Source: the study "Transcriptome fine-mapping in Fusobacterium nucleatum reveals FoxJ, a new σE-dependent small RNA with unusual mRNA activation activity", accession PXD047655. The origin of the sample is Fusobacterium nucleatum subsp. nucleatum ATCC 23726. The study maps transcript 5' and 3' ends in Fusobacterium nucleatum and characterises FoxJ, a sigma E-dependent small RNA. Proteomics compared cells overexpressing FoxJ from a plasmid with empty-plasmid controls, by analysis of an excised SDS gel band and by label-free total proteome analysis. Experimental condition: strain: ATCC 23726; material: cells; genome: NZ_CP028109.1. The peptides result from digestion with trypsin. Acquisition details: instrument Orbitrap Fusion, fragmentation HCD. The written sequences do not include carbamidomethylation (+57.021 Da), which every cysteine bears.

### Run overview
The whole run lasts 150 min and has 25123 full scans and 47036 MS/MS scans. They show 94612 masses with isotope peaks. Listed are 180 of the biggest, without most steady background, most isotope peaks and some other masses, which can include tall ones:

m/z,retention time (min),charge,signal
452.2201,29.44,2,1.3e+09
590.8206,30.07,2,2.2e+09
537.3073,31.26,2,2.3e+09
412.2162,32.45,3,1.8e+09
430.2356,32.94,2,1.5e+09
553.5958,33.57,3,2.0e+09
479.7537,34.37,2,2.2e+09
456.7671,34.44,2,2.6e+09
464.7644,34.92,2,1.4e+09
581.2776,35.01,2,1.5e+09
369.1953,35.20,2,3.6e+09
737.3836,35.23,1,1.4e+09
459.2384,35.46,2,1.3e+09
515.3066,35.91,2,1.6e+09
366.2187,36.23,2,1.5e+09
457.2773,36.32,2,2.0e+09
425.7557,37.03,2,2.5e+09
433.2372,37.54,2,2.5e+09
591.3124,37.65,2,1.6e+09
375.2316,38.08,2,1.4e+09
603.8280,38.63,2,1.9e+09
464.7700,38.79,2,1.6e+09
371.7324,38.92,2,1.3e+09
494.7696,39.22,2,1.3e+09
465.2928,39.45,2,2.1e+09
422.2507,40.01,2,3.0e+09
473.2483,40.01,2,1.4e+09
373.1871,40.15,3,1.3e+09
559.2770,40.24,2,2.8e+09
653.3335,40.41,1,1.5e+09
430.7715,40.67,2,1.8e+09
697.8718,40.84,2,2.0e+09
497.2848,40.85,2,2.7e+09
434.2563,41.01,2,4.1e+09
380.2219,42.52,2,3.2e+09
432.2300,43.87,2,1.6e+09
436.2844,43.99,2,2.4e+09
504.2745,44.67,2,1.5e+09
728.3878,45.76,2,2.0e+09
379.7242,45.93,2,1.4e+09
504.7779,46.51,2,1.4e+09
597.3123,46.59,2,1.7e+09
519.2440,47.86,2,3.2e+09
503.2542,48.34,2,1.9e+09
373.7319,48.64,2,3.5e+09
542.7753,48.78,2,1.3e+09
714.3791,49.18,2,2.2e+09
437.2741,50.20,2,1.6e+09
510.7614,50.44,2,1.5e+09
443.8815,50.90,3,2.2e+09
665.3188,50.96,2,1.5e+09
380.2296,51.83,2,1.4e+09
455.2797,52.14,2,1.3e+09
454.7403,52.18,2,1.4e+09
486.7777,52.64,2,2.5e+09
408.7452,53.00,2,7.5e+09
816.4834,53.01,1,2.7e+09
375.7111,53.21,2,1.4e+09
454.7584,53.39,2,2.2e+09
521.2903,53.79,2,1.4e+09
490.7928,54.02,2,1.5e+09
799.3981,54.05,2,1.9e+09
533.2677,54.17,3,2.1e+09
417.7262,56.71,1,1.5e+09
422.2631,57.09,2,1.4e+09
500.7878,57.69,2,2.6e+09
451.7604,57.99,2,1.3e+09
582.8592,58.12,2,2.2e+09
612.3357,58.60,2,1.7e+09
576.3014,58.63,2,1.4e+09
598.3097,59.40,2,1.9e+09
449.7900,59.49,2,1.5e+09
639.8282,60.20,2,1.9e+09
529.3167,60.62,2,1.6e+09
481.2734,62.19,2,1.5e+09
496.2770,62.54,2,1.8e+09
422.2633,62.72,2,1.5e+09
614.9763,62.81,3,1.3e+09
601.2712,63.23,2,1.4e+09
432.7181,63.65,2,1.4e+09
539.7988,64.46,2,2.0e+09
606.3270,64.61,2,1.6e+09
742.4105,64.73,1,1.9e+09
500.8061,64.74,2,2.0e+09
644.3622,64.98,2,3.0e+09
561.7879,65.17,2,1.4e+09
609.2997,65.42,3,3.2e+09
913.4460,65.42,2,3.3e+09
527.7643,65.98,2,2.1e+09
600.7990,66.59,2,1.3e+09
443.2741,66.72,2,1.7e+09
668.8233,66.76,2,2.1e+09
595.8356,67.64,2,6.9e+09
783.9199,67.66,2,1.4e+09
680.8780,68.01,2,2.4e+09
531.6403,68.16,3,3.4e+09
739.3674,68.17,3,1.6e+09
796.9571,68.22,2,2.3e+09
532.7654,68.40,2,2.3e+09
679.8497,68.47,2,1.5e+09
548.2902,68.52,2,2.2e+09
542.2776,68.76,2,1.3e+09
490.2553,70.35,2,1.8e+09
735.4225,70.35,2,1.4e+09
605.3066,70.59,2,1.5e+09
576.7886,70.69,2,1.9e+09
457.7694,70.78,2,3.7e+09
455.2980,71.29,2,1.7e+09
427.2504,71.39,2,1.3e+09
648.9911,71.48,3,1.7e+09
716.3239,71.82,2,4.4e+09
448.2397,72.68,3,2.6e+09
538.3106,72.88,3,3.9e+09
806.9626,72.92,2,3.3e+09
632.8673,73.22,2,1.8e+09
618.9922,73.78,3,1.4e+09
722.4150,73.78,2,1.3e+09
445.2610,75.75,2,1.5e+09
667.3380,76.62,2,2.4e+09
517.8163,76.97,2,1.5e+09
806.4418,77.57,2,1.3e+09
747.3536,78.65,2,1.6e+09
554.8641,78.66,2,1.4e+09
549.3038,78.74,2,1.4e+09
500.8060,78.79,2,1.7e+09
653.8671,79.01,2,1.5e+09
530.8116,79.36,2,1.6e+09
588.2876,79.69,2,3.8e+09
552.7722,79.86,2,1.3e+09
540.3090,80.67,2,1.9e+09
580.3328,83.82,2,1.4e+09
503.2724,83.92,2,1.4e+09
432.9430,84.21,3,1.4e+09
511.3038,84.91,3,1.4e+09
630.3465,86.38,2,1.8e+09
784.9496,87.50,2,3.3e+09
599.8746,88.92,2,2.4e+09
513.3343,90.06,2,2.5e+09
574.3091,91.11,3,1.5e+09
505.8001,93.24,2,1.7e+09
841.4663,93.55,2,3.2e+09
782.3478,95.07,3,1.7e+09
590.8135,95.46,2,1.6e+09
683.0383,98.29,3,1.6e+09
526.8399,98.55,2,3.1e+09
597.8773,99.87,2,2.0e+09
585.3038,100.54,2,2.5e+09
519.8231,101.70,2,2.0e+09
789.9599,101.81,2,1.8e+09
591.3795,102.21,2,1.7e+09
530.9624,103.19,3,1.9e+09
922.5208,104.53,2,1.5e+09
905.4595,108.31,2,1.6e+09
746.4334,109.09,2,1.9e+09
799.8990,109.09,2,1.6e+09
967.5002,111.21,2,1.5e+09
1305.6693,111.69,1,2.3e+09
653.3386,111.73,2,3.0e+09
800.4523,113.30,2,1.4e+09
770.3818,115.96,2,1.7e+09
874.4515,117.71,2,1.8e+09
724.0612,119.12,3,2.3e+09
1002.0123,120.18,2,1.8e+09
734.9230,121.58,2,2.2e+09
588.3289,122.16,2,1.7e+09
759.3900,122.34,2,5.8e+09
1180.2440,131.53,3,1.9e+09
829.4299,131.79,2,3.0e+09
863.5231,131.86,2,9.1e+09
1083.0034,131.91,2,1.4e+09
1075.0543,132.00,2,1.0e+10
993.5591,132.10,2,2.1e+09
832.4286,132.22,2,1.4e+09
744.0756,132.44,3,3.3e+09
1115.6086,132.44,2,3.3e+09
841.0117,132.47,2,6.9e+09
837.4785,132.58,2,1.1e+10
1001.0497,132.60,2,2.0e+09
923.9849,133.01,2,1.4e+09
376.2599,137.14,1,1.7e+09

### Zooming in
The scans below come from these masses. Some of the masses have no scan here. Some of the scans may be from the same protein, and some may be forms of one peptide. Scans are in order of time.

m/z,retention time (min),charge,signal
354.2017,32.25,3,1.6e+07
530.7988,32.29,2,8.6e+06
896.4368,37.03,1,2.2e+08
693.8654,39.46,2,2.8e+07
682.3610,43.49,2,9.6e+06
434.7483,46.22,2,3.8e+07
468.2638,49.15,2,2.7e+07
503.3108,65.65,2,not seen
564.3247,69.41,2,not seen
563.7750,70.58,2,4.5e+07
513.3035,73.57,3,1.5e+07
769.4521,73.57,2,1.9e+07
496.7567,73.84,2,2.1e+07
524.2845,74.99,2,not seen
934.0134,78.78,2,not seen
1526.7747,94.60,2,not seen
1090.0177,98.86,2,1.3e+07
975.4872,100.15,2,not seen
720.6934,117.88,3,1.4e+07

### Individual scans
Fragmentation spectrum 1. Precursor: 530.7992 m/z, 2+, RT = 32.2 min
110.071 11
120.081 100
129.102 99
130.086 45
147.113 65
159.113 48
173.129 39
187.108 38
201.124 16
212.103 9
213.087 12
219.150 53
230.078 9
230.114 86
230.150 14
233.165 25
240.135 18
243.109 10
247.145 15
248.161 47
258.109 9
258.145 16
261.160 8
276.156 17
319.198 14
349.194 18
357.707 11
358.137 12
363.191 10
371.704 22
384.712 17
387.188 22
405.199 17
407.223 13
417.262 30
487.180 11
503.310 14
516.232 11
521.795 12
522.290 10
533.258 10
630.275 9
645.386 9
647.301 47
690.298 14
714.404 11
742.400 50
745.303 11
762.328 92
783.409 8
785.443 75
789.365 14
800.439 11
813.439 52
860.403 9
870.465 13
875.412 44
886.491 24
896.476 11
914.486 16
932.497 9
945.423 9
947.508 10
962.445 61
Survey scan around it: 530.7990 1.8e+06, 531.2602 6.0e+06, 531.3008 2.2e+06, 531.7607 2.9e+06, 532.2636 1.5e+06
Matches:
- LFRNPNATK (99%)
Source protein: Phosphoribosylformylglycinamidine synthase (purL, D5RA32)
Peak identities: {"Imm-F": 120.081, "y1-18": 129.102, "a7": 785.443, "y1": 147.113, "b7": 813.439, "b6": 742.400, "y2": 248.161, "y1-17": 130.086, "b3": 417.262, "a2": 233.165, "a8": 886.491, "b6^2": 371.704, "b8": 914.486, "y3": 319.198, "y2-18": 230.150, "b7^2": 407.223, "parent-18^2": 521.795, "a6": 714.404, "y7": 800.439, "b8-18": 896.476, "b6-17^2": 363.191, "parent-17^2": 522.290, "y8": 947.508, "y7-17": 783.409, "b2": 261.160}
Likely co-fragmented peptide: VSIDNQEEK, 2+, precursor 531.26. Ions: b2 187.108, y2 276.156, y3 405.199, y4 533.258, y5 647.301, y6 762.328, y7 875.412, y8 962.445

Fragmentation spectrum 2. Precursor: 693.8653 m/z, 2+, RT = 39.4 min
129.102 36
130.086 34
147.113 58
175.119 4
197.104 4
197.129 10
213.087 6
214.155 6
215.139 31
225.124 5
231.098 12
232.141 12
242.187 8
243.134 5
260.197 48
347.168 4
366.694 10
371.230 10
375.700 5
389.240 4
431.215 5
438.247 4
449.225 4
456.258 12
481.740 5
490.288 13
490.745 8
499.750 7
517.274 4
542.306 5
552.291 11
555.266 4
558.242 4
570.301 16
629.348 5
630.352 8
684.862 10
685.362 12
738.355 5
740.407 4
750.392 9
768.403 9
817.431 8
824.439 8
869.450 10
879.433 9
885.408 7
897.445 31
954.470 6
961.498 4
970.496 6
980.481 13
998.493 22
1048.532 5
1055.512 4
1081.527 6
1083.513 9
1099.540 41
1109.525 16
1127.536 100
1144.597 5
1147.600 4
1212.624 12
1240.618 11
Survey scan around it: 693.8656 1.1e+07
Matches:
- EIGRNPTETEIK (99%)
Source protein: Phosphoribosylformylglycinamidine synthase (purL, D5RA32)
Peak identities: {"b10": 1127.536, "y1": 147.113, "y2": 260.197, "a10": 1099.540, "y1-18": 129.102, "y1-17": 130.086, "b8": 897.445, "a2": 215.139, "b9": 998.493, "b10-18": 1109.525, "b5": 570.301, "y4": 490.288, "b9-18": 980.481, "parent-18^2 iso1": 685.362, "int. TE": 231.098, "b4": 456.258, "a11": 1212.624, "b5-18": 552.291, "b11": 1240.618, "y3-18": 371.230, "parent-18^2": 684.862, "a8": 869.450, "b7": 768.403, "b8-18": 879.433, "b7-18": 750.392, "b9-18^2": 490.745, "y7": 817.431, "y2-18": 242.187, "b9^2": 499.750, "a9": 970.496, "int. TE-18": 213.087, "y11^2": 629.348, "b2": 243.134, "b7-18^2": 375.700, "a5": 542.306, "y10": 1144.597, "b2-18": 225.124, "y3": 389.240, "b4-18": 438.247, "b10-18^2": 555.266, "int. PTETE": 558.242, "b8^2": 449.225, "a7": 740.407}

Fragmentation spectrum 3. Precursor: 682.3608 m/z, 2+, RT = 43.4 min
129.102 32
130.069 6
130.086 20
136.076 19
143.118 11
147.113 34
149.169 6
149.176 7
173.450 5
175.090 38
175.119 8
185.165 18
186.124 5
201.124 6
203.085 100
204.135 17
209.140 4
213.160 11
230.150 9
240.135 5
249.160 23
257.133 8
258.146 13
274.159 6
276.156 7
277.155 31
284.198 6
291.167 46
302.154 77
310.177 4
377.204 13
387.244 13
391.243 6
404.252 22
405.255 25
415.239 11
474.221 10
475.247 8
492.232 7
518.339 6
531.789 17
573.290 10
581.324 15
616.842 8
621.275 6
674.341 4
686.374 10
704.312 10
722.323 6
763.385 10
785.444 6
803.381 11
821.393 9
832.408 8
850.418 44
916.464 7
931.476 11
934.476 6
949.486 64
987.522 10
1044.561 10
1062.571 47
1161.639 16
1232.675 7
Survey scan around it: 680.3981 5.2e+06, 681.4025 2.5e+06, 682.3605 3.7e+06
Matches:
- MAVIVSK[Methyl]EDTEK (90%)
Source protein: Phosphoribosylformylglycinamidine synthase (purL, D5RA32)
Peak identities: {"b2": 203.085, "b3": 302.154, "y8": 949.486, "y9": 1062.571, "y7": 850.418, "a2": 175.090, "y1": 147.113, "y1-18": 129.102, "y1-17": 130.086, "int. VI-28": 185.165, "y9^2": 531.789, "y10": 1161.639, "y10^2": 581.324, "a4": 387.244, "y2-18": 258.146, "y3": 377.204, "y8-18": 931.476, "int. VI": 213.160, "b4": 415.239, "y9-18": 1044.561, "b9": 987.522, "y4-18": 474.221, "y6": 763.385, "int. SK[Methyl]": 230.150, "y11^2": 616.842, "y8^2": 475.247, "y7-18": 832.408, "y2": 276.156, "y4": 492.232, "y11": 1232.675, "a3": 274.159, "int. AVI": 284.198, "y5": 621.275}

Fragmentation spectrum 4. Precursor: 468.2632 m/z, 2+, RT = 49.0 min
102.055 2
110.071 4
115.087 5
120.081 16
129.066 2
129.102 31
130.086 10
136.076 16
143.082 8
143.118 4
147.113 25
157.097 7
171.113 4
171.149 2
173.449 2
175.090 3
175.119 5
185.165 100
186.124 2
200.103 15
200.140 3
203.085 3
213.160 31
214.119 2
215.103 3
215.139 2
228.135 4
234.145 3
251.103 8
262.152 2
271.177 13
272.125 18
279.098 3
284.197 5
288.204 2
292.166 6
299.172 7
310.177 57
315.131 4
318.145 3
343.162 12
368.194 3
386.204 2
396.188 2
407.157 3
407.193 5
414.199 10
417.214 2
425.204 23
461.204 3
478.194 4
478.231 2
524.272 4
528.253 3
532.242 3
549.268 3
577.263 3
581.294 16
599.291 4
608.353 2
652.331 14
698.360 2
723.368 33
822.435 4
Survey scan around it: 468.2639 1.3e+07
Matches:
- LVAAGVDYK (99%)
Source protein: Phosphoribosylformylglycinamidine synthase (purL, D5RA32)
Peak identities: {"a2": 185.165, "y2": 310.177, "y7": 723.368, "y1-18": 129.102, "b2": 213.160, "y1": 147.113, "y3": 425.204, "int. GVD": 272.125, "Imm-Y": 136.076, "y5": 581.294, "int. AAG": 200.103, "y6": 652.331, "int. AGVD": 343.162, "y1-17": 130.086, "int. DY-28": 251.103, "int. AA": 143.082, "int. GV": 157.097, "int. VAAG": 299.172, "y2-18": 292.166, "y3-18": 407.193, "b3": 284.197, "int. AA-28": 115.087, "int. VA-28": 143.118, "int. AGV": 228.135, "y4": 524.272, "int. VA": 171.113, "y8": 822.435, "int. DY": 279.098, "int. VD": 215.103, "int. AG": 129.066}

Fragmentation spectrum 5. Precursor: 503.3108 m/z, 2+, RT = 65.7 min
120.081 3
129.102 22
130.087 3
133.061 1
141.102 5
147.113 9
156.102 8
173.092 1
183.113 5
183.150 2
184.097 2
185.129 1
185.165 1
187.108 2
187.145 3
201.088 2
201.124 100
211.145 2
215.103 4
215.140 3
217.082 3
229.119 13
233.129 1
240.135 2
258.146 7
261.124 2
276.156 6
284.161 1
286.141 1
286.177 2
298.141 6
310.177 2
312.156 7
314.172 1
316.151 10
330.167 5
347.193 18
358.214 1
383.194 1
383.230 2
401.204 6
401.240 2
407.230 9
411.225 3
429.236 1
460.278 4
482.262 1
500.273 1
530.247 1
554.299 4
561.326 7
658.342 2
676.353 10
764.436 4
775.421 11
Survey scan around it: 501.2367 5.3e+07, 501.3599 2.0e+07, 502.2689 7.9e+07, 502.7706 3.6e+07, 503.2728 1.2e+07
Matches:
- LKPIFPYK (85%)
Source protein: Phosphoribosylformylglycinamidine synthase (purL, D5RA32)
Peak identities: {"y1-18": 129.102, "y3": 407.230, "y1": 147.113, "y4": 554.299, "y6": 764.436, "y1-17": 130.087, "Imm-F": 120.081, "y2": 310.177}
Likely co-fragmented peptide: DIVDTIAEK, 2+, precursor 502.27. Ions: b2 229.119, y2 276.156, y3 347.193, y4 460.278, y5 561.326, y6 676.353, y7 775.421

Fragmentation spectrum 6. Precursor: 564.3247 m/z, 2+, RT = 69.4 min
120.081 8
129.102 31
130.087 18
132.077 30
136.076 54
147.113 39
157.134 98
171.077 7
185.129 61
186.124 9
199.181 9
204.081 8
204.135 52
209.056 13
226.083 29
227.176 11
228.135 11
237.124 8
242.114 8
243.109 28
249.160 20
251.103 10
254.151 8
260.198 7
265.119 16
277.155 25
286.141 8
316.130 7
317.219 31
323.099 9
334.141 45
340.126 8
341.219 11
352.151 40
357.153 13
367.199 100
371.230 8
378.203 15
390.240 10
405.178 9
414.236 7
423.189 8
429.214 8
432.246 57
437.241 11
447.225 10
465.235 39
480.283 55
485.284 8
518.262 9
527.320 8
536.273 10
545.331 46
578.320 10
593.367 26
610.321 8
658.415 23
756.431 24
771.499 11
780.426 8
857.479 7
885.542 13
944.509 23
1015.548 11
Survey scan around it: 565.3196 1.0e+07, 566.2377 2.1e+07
Matches:
- NQNLILN[Deamidated]GIK (99%)
Source protein: Phosphoribosylformylglycinamidine synthase (purL, D5RA32)
Peak identities: {"y4": 432.246, "y5": 545.331, "y1": 147.113, "y3": 317.219, "y1-18": 129.102, "b2-17": 226.083, "b2": 243.109, "y6": 658.415, "y1-17": 130.087, "b3": 357.153, "y8": 885.542, "y7": 771.499, "int. NLI": 341.219, "int. LN[Deamidated]G": 286.141, "b3-17": 340.126, "y4-18": 414.236, "y2": 260.198}

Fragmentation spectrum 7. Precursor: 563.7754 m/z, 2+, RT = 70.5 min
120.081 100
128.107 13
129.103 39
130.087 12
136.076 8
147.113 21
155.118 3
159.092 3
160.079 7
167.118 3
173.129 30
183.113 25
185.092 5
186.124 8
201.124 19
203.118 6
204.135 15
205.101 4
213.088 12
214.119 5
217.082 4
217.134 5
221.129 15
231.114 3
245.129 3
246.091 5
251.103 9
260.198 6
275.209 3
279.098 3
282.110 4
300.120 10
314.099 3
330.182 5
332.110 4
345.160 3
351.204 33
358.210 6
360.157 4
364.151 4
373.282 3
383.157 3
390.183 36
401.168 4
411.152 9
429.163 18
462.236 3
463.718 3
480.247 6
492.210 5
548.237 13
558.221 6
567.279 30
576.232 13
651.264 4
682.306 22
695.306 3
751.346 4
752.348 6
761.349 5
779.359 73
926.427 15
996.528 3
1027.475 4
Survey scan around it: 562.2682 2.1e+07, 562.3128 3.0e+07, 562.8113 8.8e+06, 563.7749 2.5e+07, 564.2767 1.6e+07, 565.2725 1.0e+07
Matches:
- VTFPDSEFGK (99%)
Source protein: Phosphoribosylformylglycinamidine synthase (purL, D5RA32)
Peak identities: {"Imm-F": 120.081, "y7": 779.359, "y1-18": 129.103, "y7^2": 390.183, "y3": 351.204, "y5": 567.279, "a2": 173.129, "b2-18": 183.113, "y6": 682.306, "y1": 147.113, "b2": 201.124, "int. PDSE": 429.163, "y8": 926.427, "y2": 204.135, "int. PDSEF": 576.232, "int. PD": 213.088, "y1-17": 130.087, "int. PDS": 300.120, "y2-18": 186.124, "y4": 480.247, "b3-18": 330.182, "y7-18": 761.349, "int. FP-28": 217.134, "int. PD-28": 185.092, "int. SEF": 364.151, "y9": 1027.475, "int. SE": 217.082, "int. DSE": 332.110, "int. FPD": 360.157, "int. PDS-18": 282.110, "int. DSE-18": 314.099, "y8^2": 463.718, "int. FP": 245.129, "y4-18": 462.236}

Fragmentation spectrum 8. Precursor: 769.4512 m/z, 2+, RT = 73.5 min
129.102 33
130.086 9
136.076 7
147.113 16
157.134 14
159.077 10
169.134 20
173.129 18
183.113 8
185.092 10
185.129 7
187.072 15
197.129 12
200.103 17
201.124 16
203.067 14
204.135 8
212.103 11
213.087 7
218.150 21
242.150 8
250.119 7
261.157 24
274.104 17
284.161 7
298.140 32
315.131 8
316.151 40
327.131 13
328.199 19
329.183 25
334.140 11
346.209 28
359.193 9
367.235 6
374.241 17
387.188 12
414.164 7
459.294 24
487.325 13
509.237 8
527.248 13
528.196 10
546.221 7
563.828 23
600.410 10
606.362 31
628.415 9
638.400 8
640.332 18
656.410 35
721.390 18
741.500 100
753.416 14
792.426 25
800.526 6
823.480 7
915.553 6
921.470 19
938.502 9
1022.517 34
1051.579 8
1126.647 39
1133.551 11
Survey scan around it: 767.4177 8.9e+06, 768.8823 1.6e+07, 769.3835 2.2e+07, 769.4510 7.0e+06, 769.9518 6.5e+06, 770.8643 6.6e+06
Matches:
- KSPVPNDSIIIIGGK (99%)
Source protein: Phosphoribosylformylglycinamidine synthase (purL, D5RA32)
Peak identities: {"y11": 1126.647, "y1-18": 129.102, "y3": 261.157, "y11^2": 563.828, "b9-17": 921.470, "y4": 374.241, "y1": 147.113, "y5": 487.325, "y6": 600.410, "b9": 938.502, "y1-17": 130.086, "b10": 1051.579, "y2": 204.135, "y9": 915.553, "y8": 800.526}
Likely co-fragmented peptide: LSDAQTEADFLQAK, 2+, precursor 768.88. Ions: b2 201.124, y2 218.150, b3 316.151, y3 346.209, b4 387.188, y4 459.294, y5 606.362, y6 721.390, y7 792.426, y9 1022.517

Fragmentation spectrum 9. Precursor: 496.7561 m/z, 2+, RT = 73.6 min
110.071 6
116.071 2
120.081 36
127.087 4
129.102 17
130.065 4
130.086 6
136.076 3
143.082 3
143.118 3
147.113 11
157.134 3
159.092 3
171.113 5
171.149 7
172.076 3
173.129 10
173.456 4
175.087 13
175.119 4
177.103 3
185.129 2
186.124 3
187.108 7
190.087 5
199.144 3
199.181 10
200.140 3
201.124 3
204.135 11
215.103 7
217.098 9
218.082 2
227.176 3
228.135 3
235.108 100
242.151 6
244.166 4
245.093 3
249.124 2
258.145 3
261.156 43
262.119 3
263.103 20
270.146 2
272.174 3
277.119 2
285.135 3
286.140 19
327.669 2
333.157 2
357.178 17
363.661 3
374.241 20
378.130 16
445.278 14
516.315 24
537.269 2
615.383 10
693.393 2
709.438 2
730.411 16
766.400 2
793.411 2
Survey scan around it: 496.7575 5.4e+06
Matches:
- DFDVAAIGGK (99%)
Source protein: Phosphoribosylformylglycinamidine synthase (purL, D5RA32)
Peak identities: {"a2": 235.108, "y3": 261.156, "Imm-F": 120.081, "y6": 516.315, "y4": 374.241, "b2": 263.103, "int. DVA": 286.140, "y1-18": 129.102, "int. DVAA": 357.178, "b3": 378.130, "y8": 730.411, "y5": 445.278, "y1": 147.113, "y2": 204.135, "y7": 615.383, "y2-17": 187.108, "int. DV": 215.103, "y1-17": 130.086, "int. VAA": 242.151, "int. VA": 171.113, "b2-18": 245.093, "y2-18": 186.124, "int. AI-28": 157.134, "int. IGG": 228.135, "int. VA-28": 143.118, "int. AA": 143.082, "int. AI": 185.129}

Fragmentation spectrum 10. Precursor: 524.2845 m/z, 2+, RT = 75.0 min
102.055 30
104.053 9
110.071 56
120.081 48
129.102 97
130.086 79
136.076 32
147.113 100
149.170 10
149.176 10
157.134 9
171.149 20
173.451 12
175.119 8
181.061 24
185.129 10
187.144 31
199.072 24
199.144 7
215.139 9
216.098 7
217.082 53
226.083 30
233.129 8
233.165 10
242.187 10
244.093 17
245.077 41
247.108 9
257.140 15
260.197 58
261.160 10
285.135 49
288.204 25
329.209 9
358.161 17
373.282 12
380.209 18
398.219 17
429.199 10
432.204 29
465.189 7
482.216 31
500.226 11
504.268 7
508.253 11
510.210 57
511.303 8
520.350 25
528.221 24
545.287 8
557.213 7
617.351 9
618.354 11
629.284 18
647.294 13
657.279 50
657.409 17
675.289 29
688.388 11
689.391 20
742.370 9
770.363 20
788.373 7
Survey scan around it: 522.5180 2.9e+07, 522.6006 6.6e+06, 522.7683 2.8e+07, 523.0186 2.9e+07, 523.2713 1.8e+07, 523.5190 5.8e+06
Matches:
- ENFHFILK (99%)
Source protein: Phosphoribosylformylglycinamidine synthase (purL, D5RA32)
Peak identities: {"y1": 147.113, "y1-18": 129.102, "y1-17": 130.086, "y2": 260.197, "b4-18": 510.210, "Imm-H": 110.071, "b5-18": 657.279, "int. FH": 285.135, "Imm-F": 120.081, "a1": 102.055, "b2-18": 226.083, "b5": 675.289, "int. FHF": 432.204, "y4": 520.350, "b4": 528.221, "b6-18": 770.363, "int. HFI": 398.219, "b2": 244.093, "y5": 657.409, "int. FH-28": 257.140, "a5": 647.294, "y3": 373.282, "a4": 500.226, "int. FI-28": 233.165, "y2-18": 242.187, "int. FI": 261.160, "y5^2": 329.209, "int. HFIL": 511.303, "int. FHFI": 545.287, "a2": 216.098, "b6": 788.373}

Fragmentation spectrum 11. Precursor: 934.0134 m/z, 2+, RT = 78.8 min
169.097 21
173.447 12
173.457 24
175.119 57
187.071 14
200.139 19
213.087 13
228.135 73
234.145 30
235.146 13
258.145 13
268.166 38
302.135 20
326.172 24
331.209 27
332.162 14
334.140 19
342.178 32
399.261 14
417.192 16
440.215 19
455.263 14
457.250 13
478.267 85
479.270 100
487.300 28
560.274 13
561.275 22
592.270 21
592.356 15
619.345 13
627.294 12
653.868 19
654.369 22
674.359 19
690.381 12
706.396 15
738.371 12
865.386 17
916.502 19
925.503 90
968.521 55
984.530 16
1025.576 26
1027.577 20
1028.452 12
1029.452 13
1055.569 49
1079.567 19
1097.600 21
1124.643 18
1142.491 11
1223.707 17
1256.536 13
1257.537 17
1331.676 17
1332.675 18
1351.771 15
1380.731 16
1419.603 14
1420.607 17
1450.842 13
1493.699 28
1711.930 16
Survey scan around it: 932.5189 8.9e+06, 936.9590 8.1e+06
Matches:
- RMEVGAVVAAAPVENVVR (99%)
Source protein: Phosphoribosylformylglycinamidine synthase (purL, D5RA32)
Peak identities: {"parent-17^2": 925.503, "int. VGA": 228.135, "y1": 175.119, "b11": 1055.569, "int. APV": 268.166, "y4": 487.300, "y10": 1025.576, "int. PVE": 326.172, "a11": 1027.577, "int. PVEN": 440.215, "y11": 1124.643, "y12": 1223.707, "b14": 1380.731, "b10": 984.530, "b3": 417.192, "y14": 1351.771, "b9^2": 457.250, "y15": 1450.842, "b6-17": 627.294}

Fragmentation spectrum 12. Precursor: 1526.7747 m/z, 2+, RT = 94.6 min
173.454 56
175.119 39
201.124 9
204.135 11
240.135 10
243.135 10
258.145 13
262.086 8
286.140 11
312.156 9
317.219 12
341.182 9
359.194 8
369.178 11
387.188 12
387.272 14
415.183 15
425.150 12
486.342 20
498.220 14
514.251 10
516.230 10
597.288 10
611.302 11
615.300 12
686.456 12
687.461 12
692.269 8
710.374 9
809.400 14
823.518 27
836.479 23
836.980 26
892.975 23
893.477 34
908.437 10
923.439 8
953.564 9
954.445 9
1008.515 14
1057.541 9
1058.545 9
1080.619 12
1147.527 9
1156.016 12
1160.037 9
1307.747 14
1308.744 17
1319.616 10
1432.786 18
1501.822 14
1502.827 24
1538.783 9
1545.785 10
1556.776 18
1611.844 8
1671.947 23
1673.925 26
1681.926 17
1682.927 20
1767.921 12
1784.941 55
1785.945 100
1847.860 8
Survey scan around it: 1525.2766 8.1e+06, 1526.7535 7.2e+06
Matches: no peptide assigned

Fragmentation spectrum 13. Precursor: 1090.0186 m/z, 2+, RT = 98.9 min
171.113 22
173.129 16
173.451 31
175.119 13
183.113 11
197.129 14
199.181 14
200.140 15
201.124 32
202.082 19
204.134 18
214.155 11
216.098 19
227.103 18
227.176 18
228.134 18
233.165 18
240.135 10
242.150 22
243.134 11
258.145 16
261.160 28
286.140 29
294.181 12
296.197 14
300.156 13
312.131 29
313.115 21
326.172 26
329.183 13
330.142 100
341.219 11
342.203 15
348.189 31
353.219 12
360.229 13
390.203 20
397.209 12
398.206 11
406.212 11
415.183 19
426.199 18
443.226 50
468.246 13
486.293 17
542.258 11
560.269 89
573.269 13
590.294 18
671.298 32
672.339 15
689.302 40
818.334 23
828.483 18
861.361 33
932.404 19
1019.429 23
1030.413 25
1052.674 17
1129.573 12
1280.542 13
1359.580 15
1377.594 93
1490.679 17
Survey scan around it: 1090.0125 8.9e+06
Matches:
- NSQIFVLPGGFSAGDEPDGSGK (99%)
Source protein: Phosphoribosylformylglycinamidine synthase (purL, D5RA32)
Peak identities: {"b3": 330.142, "y15": 1377.594, "y6": 560.269, "b4": 443.226, "y9": 861.361, "y7-18": 671.298, "y4": 348.189, "b3-18": 312.131, "int. IF": 261.160, "y11": 1019.429, "int. QI": 242.150, "b3-17": 313.115, "y10": 932.404, "b2": 202.082, "int. SQ": 216.098, "b5": 590.294, "b4-17": 426.199, "int. EP": 227.103, "int. IF-28": 233.165, "y2": 204.134, "y16": 1490.679, "b6-17": 672.339, "y15-18": 1359.580, "int. IFV": 360.229, "int. SQI": 329.183, "y14": 1280.542, "b5-17": 573.269, "y6-18": 542.258, "int. QI-28": 214.155}

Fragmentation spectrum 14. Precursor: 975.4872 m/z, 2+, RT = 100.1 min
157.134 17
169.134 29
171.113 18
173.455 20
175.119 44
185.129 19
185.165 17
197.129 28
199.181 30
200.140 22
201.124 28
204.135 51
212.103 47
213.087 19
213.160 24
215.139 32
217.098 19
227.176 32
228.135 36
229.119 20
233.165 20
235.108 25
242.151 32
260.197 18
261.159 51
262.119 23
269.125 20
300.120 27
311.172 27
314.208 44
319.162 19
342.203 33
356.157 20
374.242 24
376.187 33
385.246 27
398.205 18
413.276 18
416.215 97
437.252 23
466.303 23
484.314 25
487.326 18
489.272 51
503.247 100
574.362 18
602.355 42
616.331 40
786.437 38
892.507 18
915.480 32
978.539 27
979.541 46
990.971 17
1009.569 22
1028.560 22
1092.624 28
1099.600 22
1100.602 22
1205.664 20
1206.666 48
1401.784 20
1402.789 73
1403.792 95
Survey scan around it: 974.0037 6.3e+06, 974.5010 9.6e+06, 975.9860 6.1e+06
Matches:
- FNPNGSSFAIEGIISPDGK (99%)
Source protein: Phosphoribosylformylglycinamidine synthase (purL, D5RA32)
Peak identities: {"y5": 503.247, "y4": 416.215, "y2": 204.135, "int. IIS": 314.208, "y6": 616.331, "y8": 786.437, "y9": 915.480, "int. SPD": 300.120, "b2": 262.119, "y11 iso1": 1100.602, "y11": 1099.600, "y10": 1028.560, "int. PNG": 269.125, "int. PNGS": 356.157, "y3": 319.162, "y4-18": 398.205}

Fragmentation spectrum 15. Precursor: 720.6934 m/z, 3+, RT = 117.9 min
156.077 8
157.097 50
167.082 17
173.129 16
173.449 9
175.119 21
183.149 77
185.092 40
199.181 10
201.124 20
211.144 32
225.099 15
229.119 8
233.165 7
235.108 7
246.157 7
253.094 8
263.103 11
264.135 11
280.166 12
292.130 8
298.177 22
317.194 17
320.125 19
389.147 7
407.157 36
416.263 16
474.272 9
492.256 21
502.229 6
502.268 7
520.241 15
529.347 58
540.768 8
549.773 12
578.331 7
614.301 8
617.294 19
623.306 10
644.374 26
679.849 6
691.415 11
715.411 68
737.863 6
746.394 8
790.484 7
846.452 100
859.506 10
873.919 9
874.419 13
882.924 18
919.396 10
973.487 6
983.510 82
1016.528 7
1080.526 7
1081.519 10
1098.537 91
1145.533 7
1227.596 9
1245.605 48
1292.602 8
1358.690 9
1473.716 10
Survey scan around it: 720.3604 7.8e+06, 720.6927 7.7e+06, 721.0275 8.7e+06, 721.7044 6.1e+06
Matches:
- NIGM[Oxidation]RVDLGTVDTDDKAAPR (30%)
Source protein: Autotransporter domain-containing protein (CJ209_00935, A0A2N6TNL2), if the peptide is right
Peak identities: {"y12": 1245.605, "y1": 175.119, "b16^2 iso1": 874.419, "y14": 1473.716, "y12^2": 623.306, "b16^2": 873.919, "y12-18": 1227.596, "y13": 1358.690, "y12-18^2": 614.301, "y13^2": 679.849}

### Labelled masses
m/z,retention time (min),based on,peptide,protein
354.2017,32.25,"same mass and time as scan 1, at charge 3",LFRNPNATK,purL
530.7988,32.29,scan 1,LFRNPNATK,purL
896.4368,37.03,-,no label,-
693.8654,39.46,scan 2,EIGRNPTETEIK,purL
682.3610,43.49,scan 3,MAVIVSK[Methyl]EDTEK,purL
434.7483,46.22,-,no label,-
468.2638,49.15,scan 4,LVAAGVDYK,purL
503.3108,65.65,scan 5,LKPIFPYK,purL
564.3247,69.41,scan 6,NQNLILN[Deamidated]GIK,purL
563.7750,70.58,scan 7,VTFPDSEFGK,purL
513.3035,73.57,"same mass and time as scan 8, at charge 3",KSPVPNDSIIIIGGK,purL
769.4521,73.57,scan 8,KSPVPNDSIIIIGGK,purL
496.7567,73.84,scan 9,DFDVAAIGGK,purL
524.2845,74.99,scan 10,ENFHFILK,purL
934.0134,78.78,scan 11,RMEVGAVVAAAPVENVVR,purL
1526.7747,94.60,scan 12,no label,-
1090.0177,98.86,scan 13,NSQIFVLPGGFSAGDEPDGSGK,purL
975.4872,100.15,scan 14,FNPNGSSFAIEGIISPDGK,purL
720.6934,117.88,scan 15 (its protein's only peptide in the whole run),NIGM[Oxidation]RVDLGTVDTDDKAAPR (only a guess),"Autotransporter domain-containing protein (A0A2N6TNL2), if the peptide is right (rests on one peptide)"

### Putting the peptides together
- Scans 1, 2, 3, 4, 5, 6, 7, 8, 9, 10, 11, 13 and 14: 13 peptides of Phosphoribosylformylglycinamidine synthase (purL, D5RA32). These scans cover residues 206-217, 239-248, 423-455, 497-505, 557-568, 734-742, 778-787, 849-856, 951-958, 1040-1061, 1195-1213 and 1237-1246 of its 1249 residues.